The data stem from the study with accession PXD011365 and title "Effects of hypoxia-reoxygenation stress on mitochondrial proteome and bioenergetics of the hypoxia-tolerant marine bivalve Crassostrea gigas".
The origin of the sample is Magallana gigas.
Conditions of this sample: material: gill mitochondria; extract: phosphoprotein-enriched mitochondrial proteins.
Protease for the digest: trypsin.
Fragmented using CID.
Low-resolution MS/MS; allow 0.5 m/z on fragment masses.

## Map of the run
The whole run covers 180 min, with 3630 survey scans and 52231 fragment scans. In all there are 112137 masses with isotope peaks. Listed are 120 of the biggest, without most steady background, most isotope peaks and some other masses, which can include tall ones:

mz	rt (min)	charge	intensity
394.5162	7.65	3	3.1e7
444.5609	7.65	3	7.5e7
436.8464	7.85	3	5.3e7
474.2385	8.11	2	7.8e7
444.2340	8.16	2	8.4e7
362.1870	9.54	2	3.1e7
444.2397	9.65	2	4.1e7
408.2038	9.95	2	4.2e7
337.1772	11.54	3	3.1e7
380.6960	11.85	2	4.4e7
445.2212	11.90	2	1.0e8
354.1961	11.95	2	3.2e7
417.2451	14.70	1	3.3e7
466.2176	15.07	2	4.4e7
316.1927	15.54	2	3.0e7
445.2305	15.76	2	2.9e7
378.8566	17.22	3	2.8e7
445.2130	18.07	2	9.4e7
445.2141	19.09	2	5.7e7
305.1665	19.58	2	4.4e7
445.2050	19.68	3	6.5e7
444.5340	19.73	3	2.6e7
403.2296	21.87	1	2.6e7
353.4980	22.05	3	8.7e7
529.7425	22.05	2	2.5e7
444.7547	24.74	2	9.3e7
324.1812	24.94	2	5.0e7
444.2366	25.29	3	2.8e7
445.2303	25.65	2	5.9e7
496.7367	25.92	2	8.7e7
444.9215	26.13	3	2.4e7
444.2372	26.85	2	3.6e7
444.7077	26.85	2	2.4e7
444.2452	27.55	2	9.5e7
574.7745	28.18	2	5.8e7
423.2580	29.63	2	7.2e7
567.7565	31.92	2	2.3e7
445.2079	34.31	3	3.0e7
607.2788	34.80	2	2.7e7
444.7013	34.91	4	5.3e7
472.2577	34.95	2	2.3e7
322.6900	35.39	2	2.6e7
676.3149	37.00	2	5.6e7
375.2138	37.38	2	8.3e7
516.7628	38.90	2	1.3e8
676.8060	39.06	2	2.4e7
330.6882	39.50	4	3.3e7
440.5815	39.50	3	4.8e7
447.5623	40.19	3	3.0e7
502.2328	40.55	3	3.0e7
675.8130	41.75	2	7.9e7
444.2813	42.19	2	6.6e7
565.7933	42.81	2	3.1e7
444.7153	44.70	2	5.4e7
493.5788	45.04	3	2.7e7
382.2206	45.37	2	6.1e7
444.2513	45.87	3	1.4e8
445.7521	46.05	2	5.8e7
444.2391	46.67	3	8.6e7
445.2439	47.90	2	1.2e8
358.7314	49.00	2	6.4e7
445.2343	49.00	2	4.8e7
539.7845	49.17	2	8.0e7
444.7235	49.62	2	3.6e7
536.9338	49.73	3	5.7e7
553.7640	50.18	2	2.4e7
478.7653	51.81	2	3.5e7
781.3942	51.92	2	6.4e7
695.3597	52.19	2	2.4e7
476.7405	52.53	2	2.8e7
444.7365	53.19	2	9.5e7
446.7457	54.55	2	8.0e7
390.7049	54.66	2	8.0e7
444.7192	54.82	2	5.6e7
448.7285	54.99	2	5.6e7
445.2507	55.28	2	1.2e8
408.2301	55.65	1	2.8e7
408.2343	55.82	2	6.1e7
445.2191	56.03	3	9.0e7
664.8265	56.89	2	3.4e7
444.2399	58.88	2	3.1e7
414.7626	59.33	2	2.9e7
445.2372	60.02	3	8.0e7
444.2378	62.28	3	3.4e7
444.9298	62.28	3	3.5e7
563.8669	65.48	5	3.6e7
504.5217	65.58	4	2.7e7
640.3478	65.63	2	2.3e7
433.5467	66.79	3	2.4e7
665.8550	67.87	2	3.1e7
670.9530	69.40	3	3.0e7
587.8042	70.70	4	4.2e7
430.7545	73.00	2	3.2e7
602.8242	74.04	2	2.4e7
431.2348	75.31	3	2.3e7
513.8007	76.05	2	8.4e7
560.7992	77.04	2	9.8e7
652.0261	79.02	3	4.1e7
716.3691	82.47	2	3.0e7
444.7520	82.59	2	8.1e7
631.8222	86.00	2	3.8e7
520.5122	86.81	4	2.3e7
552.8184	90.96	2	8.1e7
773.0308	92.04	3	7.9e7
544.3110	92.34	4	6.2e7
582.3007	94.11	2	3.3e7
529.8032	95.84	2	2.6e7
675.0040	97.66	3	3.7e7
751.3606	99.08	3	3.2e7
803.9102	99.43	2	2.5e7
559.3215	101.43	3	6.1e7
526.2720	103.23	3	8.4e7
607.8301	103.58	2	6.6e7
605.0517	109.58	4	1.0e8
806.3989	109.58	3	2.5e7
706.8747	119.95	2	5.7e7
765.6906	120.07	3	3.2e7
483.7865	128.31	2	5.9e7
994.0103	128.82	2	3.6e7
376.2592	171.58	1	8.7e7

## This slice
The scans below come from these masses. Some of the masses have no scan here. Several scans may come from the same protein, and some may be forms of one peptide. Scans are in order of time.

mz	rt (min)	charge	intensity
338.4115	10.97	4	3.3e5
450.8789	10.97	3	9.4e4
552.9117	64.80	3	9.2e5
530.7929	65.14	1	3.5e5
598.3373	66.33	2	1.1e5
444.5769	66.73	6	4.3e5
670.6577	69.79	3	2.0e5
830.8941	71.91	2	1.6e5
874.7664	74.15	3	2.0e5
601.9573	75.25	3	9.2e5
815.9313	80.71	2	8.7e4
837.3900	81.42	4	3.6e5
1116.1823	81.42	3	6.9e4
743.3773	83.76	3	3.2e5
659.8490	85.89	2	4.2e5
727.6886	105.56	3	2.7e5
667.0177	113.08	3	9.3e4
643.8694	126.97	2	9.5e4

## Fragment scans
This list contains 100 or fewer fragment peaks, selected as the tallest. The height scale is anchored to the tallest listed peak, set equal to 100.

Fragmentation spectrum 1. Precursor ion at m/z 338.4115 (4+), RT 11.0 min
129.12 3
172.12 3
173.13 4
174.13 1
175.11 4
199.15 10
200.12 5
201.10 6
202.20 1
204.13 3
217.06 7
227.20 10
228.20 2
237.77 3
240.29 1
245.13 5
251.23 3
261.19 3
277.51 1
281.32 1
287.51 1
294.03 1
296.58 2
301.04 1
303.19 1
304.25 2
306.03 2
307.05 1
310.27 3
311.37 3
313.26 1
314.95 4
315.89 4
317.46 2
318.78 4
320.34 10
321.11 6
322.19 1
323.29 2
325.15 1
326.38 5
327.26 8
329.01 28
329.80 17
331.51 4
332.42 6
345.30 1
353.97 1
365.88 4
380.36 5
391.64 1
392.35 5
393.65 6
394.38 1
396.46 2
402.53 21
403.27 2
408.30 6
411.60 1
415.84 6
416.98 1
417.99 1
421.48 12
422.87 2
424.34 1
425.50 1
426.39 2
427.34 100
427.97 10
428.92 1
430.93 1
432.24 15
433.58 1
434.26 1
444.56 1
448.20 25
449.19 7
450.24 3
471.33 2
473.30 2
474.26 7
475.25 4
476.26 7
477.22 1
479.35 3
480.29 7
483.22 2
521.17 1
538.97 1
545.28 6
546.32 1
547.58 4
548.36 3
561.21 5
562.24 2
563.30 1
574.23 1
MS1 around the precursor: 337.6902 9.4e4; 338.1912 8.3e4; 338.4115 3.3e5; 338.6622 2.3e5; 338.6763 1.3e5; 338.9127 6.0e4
Likeliest peptide: AGQHLDHAEMGGK, good, 90%
Ions assigned:
204.13: y2
427.34: y12(3+)
402.53: b12(3+) or y11-18(3+)

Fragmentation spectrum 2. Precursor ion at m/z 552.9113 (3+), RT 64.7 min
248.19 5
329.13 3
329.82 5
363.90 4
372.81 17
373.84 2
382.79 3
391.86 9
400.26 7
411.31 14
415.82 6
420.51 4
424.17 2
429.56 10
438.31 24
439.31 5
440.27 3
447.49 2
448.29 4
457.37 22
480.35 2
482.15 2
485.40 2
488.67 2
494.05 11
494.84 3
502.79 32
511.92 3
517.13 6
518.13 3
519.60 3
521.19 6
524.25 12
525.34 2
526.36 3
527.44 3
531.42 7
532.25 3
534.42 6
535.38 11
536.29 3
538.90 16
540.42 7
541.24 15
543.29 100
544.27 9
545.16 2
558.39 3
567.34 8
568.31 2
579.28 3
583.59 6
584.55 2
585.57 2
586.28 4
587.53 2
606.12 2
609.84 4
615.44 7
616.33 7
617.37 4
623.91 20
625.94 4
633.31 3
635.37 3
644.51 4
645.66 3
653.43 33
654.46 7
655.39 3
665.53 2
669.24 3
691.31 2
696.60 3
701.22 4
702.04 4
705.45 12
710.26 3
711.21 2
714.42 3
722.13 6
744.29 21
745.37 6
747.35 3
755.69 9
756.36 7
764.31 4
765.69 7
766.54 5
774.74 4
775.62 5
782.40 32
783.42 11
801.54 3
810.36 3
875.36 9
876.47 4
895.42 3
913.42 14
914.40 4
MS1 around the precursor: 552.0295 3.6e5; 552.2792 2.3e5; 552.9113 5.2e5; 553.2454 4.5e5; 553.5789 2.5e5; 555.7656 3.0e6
Likeliest peptide: FHSDEQMEELYTK, firm, 99%
Ions assigned:
248.19: y2
411.31: y3
524.25: y4
653.43: y5
782.40: y6
391.86: y6(2+)
913.42: y7
457.37: y7(2+)
616.33: b5
744.29: b6
372.81: b6(2+)
875.36: b7
438.31: b7(2+)
502.79: b8(2+)
623.91: b10(2+)
705.45: b11(2+)
755.69: y12(2+) or b12(2+)
525.34: y4 13C
617.37: b5 13C
654.46: y5 13C
745.37: b6 13C
783.42: y6 13C
876.47: b7 13C
914.40: y7 13C

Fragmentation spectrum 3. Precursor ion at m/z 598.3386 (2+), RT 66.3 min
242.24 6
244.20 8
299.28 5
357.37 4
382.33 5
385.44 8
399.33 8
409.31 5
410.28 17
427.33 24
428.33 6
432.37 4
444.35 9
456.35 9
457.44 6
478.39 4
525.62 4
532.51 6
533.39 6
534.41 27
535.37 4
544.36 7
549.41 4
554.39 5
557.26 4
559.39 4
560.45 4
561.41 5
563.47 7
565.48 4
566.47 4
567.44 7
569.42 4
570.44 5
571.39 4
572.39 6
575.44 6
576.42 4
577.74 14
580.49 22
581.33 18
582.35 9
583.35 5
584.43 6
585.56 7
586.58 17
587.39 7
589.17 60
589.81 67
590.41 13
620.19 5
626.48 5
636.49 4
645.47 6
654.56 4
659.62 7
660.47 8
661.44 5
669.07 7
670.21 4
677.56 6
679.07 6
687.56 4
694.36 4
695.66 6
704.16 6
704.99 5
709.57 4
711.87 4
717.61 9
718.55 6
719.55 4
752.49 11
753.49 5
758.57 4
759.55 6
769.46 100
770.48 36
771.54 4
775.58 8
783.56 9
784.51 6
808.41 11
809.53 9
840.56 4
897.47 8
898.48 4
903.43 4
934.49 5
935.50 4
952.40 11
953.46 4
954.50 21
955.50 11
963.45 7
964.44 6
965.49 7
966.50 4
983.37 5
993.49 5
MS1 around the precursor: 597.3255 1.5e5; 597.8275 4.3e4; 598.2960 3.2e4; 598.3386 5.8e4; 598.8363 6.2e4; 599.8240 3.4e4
Likeliest peptide: AGIGQPEVSLPK, firm, 99%
Ions assigned:
244.20: y2
357.37: y3
444.35: y4
769.46: y7
385.44: y7(2+)
897.47: y8
954.50: y9
534.41: y10(2+)
242.24: b3
299.28: b4
427.33: b5
752.49: b8
952.40: b10
409.31: b5-18
410.28: b5-17
934.49: b10-18
399.33: a5
589.17: p-18(2+)
428.33: b5 13C
753.49: b8 13C
770.48: y7 13C
898.48: y8 13C
953.46: b10 13C
955.50: y9 13C

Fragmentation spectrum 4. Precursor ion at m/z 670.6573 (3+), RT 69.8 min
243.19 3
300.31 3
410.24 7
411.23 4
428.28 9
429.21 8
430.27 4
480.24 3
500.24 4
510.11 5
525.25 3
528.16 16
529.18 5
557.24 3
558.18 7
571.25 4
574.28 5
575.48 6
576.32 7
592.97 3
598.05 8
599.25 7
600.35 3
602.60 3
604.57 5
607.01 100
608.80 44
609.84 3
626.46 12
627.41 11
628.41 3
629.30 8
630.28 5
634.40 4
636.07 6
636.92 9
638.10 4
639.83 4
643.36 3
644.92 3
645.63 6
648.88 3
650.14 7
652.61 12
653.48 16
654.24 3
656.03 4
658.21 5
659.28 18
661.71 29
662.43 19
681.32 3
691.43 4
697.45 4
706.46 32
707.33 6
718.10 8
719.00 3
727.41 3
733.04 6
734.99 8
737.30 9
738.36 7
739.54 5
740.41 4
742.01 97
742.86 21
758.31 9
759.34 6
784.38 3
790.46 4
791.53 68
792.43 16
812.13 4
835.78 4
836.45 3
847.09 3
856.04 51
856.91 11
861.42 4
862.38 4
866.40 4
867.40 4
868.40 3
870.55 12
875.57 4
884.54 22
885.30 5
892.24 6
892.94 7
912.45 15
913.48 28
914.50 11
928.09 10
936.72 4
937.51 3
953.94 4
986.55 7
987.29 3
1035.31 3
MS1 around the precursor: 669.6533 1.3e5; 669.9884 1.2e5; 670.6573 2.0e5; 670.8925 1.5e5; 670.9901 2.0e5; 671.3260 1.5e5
Likeliest peptide: ADIEVAC(+57.02)TNYEGVDAVKR, good, 90%
Ions assigned:
626.46: y11(2+)
706.46: y12(2+)
742.01: y13(2+)
791.53: y14(2+)
856.04: y15(2+)
912.45: y16(2+)
608.80: y16(3+)
662.43: b12(2+)
653.48: b12-18(2+)
528.16: b5 or y14(3+)

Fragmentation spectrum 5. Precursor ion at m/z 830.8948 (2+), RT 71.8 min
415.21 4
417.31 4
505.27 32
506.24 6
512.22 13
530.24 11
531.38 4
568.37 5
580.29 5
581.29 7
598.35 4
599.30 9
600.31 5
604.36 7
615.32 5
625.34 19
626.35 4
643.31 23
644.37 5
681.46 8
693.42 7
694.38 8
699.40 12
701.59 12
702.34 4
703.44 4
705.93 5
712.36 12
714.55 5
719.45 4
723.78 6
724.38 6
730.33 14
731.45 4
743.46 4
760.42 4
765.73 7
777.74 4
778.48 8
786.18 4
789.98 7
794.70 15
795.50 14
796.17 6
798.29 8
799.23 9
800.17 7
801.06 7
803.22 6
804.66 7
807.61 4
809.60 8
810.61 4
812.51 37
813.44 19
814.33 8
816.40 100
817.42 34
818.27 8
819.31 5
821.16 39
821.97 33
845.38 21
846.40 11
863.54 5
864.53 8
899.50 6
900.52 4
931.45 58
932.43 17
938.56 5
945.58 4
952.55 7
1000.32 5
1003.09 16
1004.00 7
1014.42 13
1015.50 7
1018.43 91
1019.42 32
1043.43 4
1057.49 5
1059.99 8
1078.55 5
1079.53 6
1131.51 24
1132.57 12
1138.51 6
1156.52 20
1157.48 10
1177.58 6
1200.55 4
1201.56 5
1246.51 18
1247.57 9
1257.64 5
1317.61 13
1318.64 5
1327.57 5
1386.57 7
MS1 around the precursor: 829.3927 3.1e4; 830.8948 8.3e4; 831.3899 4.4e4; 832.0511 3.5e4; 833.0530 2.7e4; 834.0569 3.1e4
Likeliest peptide: LTEADLSDPDVTEQK, good, 90%
Ions assigned:
505.27: y4
604.36: y5
719.45: y6
816.40: y7
931.45: y8
1018.43: y9
1131.51: y10
1246.51: y11
1317.61: y12
415.21: b4
530.24: b5
643.31: b6
730.33: b7
845.38: b8
1057.49: b10
1156.52: b11
1257.64: b12
1386.57: b13
798.29: y7-18
512.22: b5-18
625.34: b6-18
712.36: b7-18
1138.51: b11-18
615.32: a6
506.24: y4 13C
531.38: b5 13C
626.35: b6-18 13C
644.37: b6 13C
731.45: b7 13C
817.42: y7 13C
846.40: b8 13C
932.43: y8 13C
1019.42: y9 13C
1132.57: y10 13C
1157.48: b11 13C
1247.57: y11 13C
1318.64: y12 13C

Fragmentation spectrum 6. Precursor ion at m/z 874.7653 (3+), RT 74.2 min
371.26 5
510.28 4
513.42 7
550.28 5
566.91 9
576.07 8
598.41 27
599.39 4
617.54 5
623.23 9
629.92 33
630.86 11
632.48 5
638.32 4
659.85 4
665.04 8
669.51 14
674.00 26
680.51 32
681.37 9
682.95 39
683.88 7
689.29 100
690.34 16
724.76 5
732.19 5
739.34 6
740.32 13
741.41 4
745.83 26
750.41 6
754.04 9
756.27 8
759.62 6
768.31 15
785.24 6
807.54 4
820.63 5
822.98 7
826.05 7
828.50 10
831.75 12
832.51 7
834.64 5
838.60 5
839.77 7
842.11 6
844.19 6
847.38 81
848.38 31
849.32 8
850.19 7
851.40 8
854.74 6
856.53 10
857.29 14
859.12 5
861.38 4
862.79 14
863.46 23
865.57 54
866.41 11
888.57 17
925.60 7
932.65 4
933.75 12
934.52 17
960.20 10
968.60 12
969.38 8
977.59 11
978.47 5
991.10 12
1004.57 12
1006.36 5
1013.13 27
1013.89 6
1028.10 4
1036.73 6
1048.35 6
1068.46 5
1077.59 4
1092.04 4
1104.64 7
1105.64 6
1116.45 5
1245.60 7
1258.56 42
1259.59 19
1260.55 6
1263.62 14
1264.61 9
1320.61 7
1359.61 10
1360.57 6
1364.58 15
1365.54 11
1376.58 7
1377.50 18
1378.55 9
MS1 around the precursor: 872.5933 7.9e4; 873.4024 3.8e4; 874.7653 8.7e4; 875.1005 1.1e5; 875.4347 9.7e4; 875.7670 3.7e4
Likeliest peptide: LAALHEDQGAGSITPSNIPAEAGC(+71.04)TK, speculative, 35%
Ions assigned:
550.28: y5
847.38: y8
1258.56: y12
629.92: y12(2+)
1359.61: y13
680.51: y13(2+)
1006.36: b10
576.07: b12(2+)
1263.62: b13
632.48: b13(2+)
1364.58: b14
682.95: b14(2+)
888.57: b18(2+)
861.38: b8-17
674.00: b14-18(2+)
848.38: y8 13C
1259.59: y12 13C
1264.61: b13 13C
1360.57: y13 13C
1365.54: b14 13C

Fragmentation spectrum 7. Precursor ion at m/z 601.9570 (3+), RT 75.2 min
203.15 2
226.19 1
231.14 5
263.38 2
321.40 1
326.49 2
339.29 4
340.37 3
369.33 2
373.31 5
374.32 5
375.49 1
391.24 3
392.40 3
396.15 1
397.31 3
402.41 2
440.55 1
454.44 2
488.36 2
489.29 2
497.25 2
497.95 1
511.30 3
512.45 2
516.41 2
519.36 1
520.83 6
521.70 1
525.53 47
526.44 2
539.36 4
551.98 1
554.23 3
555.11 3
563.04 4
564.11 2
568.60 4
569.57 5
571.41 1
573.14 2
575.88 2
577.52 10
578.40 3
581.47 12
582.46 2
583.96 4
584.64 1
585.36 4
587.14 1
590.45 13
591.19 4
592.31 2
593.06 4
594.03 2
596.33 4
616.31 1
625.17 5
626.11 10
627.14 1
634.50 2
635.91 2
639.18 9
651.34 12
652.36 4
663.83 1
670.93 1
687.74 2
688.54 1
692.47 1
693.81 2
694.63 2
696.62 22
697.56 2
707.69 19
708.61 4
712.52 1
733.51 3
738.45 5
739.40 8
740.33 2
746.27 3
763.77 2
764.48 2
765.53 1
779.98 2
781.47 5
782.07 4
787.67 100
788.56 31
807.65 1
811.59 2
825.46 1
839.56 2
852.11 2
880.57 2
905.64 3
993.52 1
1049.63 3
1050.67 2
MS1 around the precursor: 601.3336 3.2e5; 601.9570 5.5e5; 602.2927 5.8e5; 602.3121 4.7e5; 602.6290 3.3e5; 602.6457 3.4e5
Likeliest peptide: FLQHDAVNDLPYEDK, firm, 99%
Ions assigned:
391.24: y3
554.23: y4
651.34: y5
811.59: b7
520.83: b9(2+)
577.52: b10(2+)
626.11: b11(2+)
707.69: b12(2+)
652.36: y5 13C

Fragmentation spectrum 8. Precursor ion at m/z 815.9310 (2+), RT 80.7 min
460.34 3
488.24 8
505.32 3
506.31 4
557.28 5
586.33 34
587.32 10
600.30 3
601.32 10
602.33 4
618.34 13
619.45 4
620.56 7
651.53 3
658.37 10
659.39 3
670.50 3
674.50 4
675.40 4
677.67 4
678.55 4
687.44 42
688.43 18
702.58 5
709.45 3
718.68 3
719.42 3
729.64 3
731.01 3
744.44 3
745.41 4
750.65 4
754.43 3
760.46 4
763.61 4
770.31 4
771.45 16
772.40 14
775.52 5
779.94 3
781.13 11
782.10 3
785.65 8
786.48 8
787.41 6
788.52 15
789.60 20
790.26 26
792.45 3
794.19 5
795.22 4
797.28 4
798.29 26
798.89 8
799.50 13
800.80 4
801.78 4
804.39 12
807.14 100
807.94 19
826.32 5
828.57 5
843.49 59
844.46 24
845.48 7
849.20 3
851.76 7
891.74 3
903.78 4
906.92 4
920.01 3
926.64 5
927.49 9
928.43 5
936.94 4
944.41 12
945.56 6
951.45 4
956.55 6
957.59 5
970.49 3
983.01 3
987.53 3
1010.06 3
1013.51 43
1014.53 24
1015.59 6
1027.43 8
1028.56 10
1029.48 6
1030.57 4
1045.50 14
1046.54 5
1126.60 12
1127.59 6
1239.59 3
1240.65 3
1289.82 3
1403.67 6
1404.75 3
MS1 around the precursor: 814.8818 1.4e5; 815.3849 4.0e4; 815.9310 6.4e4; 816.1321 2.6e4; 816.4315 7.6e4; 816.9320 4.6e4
Likeliest peptide: QVNYIGIGVTPEGQR, firm, 99%
Ions assigned:
586.33: y5
687.44: y6
843.49: y8
956.55: y9
1013.51: y10
1126.60: y11
1403.67: y13
505.32: b4
618.34: b5
675.40: b6
788.52: b7
845.48: b8
944.41: b9
1045.50: b10
488.24: b4-17
600.30: b5-18
601.32: b5-17
658.37: b6-17
771.45: b7-17
927.49: b9-17
1028.56: b10-17
760.46: a7
807.14: p-18(2+)
587.32: y5 13C
602.33: b5-17 13C
619.45: b5 13C
659.39: b6-17 13C
688.43: y6 13C
844.46: y8 13C
928.43: b9-17 13C
945.56: b9 13C
1014.53: y10 13C
1029.48: b10-17 13C
1046.54: b10 13C
1127.59: y11 13C
1404.75: y13 13C

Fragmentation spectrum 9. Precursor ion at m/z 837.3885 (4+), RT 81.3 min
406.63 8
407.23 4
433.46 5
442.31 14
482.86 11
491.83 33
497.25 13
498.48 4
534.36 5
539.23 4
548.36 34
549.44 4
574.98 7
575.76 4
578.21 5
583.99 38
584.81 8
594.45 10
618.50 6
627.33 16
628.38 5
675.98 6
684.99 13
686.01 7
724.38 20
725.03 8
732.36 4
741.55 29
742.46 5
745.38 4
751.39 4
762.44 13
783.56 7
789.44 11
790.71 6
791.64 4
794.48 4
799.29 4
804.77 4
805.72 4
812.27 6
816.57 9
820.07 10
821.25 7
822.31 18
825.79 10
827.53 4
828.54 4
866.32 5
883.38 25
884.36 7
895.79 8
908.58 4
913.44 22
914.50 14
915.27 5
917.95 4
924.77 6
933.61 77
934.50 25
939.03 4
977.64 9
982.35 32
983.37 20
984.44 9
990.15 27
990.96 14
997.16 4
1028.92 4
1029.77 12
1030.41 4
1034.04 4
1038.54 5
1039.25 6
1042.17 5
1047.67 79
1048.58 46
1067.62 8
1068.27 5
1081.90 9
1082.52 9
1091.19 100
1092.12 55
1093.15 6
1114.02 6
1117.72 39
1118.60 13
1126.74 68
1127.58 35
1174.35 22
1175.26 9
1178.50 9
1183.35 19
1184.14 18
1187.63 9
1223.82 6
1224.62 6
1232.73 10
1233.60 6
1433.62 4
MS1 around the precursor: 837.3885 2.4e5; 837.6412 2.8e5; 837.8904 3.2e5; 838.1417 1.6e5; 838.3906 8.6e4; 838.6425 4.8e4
Likeliest peptide: HSGDTDQAAVLASDIPVTSTKEEEDSGSTGVDK, firm, 99%
Ions assigned:
990.15: y19(2+)
1047.67: y20(2+)
1091.19: y21(2+)
1126.74: y22(2+)
1183.35: y23(2+)
812.27: b8
883.38: b9
442.31: b9(2+)
982.35: b10
491.83: b10(2+)
548.36: b11(2+)
583.99: b12(2+)
684.99: b14(2+)
895.79: b26(3+)
1117.72: y22-18(2+)
822.31: y24(3+) or b24-18(3+)
933.61: y18(2+) or b19(2+)
1232.73: y24(2+) or b24-18(2+)
884.36: b9 13C
983.37: b10 13C

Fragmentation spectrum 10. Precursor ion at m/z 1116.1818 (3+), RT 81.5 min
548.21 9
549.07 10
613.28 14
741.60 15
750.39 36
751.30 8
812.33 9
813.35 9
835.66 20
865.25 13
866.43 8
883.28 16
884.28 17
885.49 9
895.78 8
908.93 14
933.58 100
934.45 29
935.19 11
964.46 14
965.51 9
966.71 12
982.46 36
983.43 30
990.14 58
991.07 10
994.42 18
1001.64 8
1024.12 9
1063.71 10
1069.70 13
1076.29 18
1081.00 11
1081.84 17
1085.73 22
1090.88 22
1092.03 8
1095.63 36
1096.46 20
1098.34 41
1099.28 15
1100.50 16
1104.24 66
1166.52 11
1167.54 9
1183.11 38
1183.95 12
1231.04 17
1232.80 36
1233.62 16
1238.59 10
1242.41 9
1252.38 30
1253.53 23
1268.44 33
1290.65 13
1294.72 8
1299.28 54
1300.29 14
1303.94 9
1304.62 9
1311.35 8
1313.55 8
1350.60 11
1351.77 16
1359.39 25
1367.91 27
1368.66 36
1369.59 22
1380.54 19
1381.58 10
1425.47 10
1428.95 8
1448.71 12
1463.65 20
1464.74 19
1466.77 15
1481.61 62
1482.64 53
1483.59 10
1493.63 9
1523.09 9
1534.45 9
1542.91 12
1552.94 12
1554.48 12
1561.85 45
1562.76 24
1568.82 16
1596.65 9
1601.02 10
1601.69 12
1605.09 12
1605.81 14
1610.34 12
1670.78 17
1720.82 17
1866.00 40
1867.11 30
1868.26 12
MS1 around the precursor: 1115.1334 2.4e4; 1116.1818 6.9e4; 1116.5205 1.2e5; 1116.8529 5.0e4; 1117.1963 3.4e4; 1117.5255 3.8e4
Same neutral mass as scan 9, in a different charge state and at about the same time. Shared peaks include that scan's b8, b9, b10, y19(2+) and y23(2+).
Likeliest peptide: HSGDTDQAAVLASDIPVTSTKEEEDSGSTGVDK, firm, 99%
Ions assigned:
750.39: y8
994.42: y10
1252.38: y12
1380.54: y13
1481.61: y14
1568.82: y15
835.66: y16(2+)
990.14: y19(2+)
1183.11: y23(2+)
1232.80: y24(2+)
1268.44: y25(2+)
1303.94: y26(2+)
1367.91: y27(2+)
1425.47: y28(2+)
1561.85: y31(2+)
613.28: b6
812.33: b8
883.28: b9
982.46: b10
1095.63: b11
1166.52: b12
1368.66: b14
1299.28: b25(2+)
1493.63: b30(2+)
1601.02: b32(2+)
964.46: b10-18
1350.60: b14-18
741.60: b15(2+) or y14(2+)
865.25: y9 or b9-18
933.58: y18(2+) or b19(2+)
1463.65: y14-18 or b15-18
1866.00: b19 or y18
751.30: y8 13C
965.51: b10-18 13C
1096.46: b11 13C
1167.54: b12 13C
1369.59: b14 13C
1381.58: y13 13C
1482.64: y14 13C

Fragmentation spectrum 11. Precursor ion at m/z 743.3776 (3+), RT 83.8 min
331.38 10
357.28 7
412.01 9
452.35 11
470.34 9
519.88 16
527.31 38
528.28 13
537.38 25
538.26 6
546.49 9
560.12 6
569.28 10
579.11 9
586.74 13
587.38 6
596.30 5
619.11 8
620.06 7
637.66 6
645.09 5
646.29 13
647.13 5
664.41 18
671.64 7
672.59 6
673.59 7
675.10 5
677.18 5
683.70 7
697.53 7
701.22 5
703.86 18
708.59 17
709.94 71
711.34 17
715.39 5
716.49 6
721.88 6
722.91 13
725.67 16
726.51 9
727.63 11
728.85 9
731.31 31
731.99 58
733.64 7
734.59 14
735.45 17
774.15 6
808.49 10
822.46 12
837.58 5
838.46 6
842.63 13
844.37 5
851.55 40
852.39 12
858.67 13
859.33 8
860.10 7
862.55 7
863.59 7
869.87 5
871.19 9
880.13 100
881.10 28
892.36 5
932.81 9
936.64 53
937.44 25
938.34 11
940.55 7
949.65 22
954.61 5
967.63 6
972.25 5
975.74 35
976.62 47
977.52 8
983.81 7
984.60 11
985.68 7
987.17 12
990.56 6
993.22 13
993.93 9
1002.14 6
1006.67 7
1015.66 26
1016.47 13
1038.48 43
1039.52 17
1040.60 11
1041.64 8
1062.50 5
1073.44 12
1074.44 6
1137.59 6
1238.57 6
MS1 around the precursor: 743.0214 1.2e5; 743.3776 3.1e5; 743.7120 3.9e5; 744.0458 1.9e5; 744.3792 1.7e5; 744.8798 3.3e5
Likeliest peptide: TPGTLGSTFQTVTDSAHPVSPK, firm, 99%
Ions assigned:
664.41: y6
735.45: y7
822.46: y8
937.44: y9
1038.48: y10
519.88: y10(2+)
1137.59: y11
569.28: y11(2+)
1238.57: y12
880.13: y17(2+)
936.64: y18(2+)
987.17: y19(2+)
1015.66: y20(2+)
709.94: y21(3+)
357.28: b4
470.34: b5
715.39: b8
862.55: b9
990.56: b10
546.49: b11(2+)
703.86: b14(2+)
949.65: b19(2+)
993.22: b20(2+)
452.35: b5-18
537.38: b11-18(2+)
527.31: y5 or b6
646.29: b13(2+) or y6-18
842.63: b17-18(2+) or y16-18(2+)
851.55: y16(2+) or b17(2+)
938.34: y9 13C
1039.52: y10 13C

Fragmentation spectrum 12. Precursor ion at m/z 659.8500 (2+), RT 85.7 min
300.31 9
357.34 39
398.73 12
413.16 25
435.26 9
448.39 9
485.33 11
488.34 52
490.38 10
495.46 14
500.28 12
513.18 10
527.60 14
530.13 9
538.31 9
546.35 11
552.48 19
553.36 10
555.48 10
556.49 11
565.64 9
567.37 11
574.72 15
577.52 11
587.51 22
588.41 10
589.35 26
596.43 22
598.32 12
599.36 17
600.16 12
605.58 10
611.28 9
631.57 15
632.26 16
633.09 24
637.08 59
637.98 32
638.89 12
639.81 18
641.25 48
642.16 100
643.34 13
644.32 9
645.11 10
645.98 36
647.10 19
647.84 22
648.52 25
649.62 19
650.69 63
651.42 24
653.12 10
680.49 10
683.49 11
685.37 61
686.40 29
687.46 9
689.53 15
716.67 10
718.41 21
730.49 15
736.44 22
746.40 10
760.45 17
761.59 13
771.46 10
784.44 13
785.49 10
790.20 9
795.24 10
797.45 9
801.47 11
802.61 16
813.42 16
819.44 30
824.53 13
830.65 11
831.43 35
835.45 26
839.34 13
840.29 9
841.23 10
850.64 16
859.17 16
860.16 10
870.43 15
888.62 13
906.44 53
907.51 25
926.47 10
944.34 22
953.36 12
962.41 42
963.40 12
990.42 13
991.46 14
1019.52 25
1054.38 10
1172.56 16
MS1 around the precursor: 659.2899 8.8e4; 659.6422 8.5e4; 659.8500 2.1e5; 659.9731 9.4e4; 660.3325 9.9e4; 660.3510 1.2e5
Likeliest peptide: no confident match

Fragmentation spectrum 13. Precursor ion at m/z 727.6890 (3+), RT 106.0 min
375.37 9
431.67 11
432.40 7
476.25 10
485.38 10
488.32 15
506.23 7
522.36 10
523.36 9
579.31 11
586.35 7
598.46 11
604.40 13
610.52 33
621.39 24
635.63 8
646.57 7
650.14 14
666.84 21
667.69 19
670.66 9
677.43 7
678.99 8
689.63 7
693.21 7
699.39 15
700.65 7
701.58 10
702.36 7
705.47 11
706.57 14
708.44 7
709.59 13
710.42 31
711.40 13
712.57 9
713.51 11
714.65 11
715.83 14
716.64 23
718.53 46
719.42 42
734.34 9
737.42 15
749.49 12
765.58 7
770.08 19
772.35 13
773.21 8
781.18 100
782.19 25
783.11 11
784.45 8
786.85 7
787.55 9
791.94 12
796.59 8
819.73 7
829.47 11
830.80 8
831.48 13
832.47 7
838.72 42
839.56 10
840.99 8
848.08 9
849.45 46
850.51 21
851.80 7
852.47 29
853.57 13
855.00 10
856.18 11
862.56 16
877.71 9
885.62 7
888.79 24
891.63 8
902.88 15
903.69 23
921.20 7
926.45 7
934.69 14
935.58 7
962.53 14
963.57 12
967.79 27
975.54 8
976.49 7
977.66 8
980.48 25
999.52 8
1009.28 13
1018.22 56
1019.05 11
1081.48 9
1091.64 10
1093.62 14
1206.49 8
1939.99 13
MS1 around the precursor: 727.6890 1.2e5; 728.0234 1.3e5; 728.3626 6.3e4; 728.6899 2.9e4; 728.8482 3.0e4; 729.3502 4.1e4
Likeliest peptide: HAVTNPEILDELDIDEETK, firm, 99%
Ions assigned:
621.39: y5
734.34: y6
849.45: y7
962.53: y8
1091.64: y9
1206.49: y10
749.49: b7
375.37: b7(2+)
862.56: b8
975.54: b9
610.52: b11(2+)
666.84: b12(2+)
781.18: b14(2+)
838.72: b15(2+)
902.88: b16(2+)
967.79: b17(2+)
1018.22: b18(2+)
831.48: y7-18
1009.28: b18-18(2+)
488.32: b9(2+) or y4-18
850.51: y7 13C

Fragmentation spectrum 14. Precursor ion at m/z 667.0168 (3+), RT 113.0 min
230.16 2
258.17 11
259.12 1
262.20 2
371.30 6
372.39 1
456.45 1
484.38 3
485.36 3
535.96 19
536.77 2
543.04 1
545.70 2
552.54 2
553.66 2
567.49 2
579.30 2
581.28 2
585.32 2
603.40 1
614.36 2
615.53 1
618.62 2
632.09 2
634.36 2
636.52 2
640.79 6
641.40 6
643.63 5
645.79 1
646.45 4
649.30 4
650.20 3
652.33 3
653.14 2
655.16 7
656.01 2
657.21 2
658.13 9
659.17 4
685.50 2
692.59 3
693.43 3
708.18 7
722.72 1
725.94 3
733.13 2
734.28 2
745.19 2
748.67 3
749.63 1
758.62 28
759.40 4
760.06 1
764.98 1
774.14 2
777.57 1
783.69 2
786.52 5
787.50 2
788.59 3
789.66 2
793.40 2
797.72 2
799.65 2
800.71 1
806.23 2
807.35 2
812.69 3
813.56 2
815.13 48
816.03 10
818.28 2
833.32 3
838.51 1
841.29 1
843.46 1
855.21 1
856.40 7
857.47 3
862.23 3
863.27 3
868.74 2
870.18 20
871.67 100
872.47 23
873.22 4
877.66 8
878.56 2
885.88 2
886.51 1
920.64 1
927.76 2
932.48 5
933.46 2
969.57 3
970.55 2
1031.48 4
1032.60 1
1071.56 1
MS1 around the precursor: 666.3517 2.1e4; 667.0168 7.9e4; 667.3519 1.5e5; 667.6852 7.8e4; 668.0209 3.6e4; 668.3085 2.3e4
Likeliest peptide: AWLITEEELKDPANLEK, firm, 99%
Ions assigned:
786.52: y7
758.62: y13(2+)
815.13: y14(2+)
871.67: y15(2+)
258.17: b2
484.38: b4
485.36: y4-18
787.50: y7 13C

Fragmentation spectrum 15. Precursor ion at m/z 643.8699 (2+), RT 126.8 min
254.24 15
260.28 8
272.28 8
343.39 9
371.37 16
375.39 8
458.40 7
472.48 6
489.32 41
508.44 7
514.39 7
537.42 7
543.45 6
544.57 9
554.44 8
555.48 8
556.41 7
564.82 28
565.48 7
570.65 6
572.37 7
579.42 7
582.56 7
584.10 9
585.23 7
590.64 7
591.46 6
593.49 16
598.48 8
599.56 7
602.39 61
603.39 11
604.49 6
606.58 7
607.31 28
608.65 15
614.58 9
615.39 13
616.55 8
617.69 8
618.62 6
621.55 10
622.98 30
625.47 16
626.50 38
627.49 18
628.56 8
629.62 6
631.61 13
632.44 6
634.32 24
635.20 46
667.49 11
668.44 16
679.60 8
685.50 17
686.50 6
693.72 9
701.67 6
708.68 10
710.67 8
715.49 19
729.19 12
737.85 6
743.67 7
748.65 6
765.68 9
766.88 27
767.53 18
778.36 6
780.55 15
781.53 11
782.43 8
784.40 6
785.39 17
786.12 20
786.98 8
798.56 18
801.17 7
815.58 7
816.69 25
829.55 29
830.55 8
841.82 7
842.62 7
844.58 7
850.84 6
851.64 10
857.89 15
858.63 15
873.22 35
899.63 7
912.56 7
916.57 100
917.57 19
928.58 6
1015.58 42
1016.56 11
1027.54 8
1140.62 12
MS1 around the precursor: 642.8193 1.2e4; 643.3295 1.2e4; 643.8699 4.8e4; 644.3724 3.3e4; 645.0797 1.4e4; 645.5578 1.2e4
Likeliest peptide: ASIVSNIINDLK, firm, 99%
Ions assigned:
260.28: y2
375.39: y3
489.32: y4
602.39: y5
715.49: y6
829.55: y7
916.57: y8
1015.58: y9
508.44: y9(2+)
272.28: b3
371.37: b4
458.40: b5
572.37: b6
685.50: b7
798.56: b8
912.56: b9
1027.54: b10
1140.62: b11
899.63: y8-17
254.24: b3-18
554.44: b6-18
667.49: b7-18
668.44: b7-17
780.55: b8-18
635.20: p-18(2+)
603.39: y5 13C
686.50: b7 13C
830.55: y7 13C
917.57: y8 13C
1016.56: y9 13C

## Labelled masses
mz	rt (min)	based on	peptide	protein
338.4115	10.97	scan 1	AGQHLDHAEMGGK	PIPK domain-containing protein (A0A8W8P2D9)
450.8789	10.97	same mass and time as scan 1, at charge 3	AGQHLDHAEMGGK	PIPK domain-containing protein (A0A8W8P2D9)
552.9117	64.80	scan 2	FHSDEQMEELYTK	Eukaryotic translation initiation factor 2 subunit 1 (A0A8W8JPT7)
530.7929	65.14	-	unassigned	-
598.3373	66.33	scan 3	AGIGQPEVSLPK	EH domain-binding protein 1 (A0A8W8ID40)
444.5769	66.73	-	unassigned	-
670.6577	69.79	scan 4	ADIEVAC(+57.02)TNYEGVDAVKR	Eukaryotic translation initiation factor 2 subunit 1 (A0A8W8JPT7)
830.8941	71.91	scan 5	LTEADLSDPDVTEQK	Uncharacterized protein (A0A8W8LLD9)
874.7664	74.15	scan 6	LAALHEDQGAGSITPSNIPAEAGC(+71.04)TK (only a guess)	Uncharacterized protein (A0A8W8LLD9), if the peptide is right
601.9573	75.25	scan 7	FLQHDAVNDLPYEDK	Elongation factor Ts, mitochondrial (A0A8W8KPA0)
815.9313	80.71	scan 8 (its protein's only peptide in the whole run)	QVNYIGIGVTPEGQR	AD domain-containing protein (A0A8W8MDF9) (rests on one peptide)
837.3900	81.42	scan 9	HSGDTDQAAVLASDIPVTSTKEEEDSGSTGVDK	PIPK domain-containing protein (A0A8W8P2D9)
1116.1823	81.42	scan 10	HSGDTDQAAVLASDIPVTSTKEEEDSGSTGVDK	PIPK domain-containing protein (A0A8W8P2D9)
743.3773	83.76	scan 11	TPGTLGSTFQTVTDSAHPVSPK	PIPK domain-containing protein (A0A8W8P2D9)
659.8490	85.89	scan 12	unassigned	-
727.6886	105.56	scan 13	HAVTNPEILDELDIDEETK	Eukaryotic translation initiation factor 2 subunit 1 (A0A8W8JPT7)
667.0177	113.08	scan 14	AWLITEEELKDPANLEK	Uncharacterized protein (A0A8W8LLD9)
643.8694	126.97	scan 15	ASIVSNIINDLK	Uncharacterized protein (A0A8W8LLD9)

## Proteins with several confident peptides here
- Scans 1, 9, 10 and 11: 3 peptides of PIPK domain-containing protein (A0A8W8P2D9, Magallana gigas). These scans cover residues 36-48, 590-611 and 725-757 of its 964 residues.
- Scans 2, 4 and 13: 3 peptides of Eukaryotic translation initiation factor 2 subunit 1 (A0A8W8JPT7, Magallana gigas). These scans cover residues 120-132, 153-171 and 191-208 of its 327 residues.
- Scans 5, 14 and 15: 3 peptides of Uncharacterized protein (A0A8W8LLD9, Magallana gigas). These scans cover residues 48-59, 200-214 and 361-377 of its 532 residues. Scan 6 may belong here too.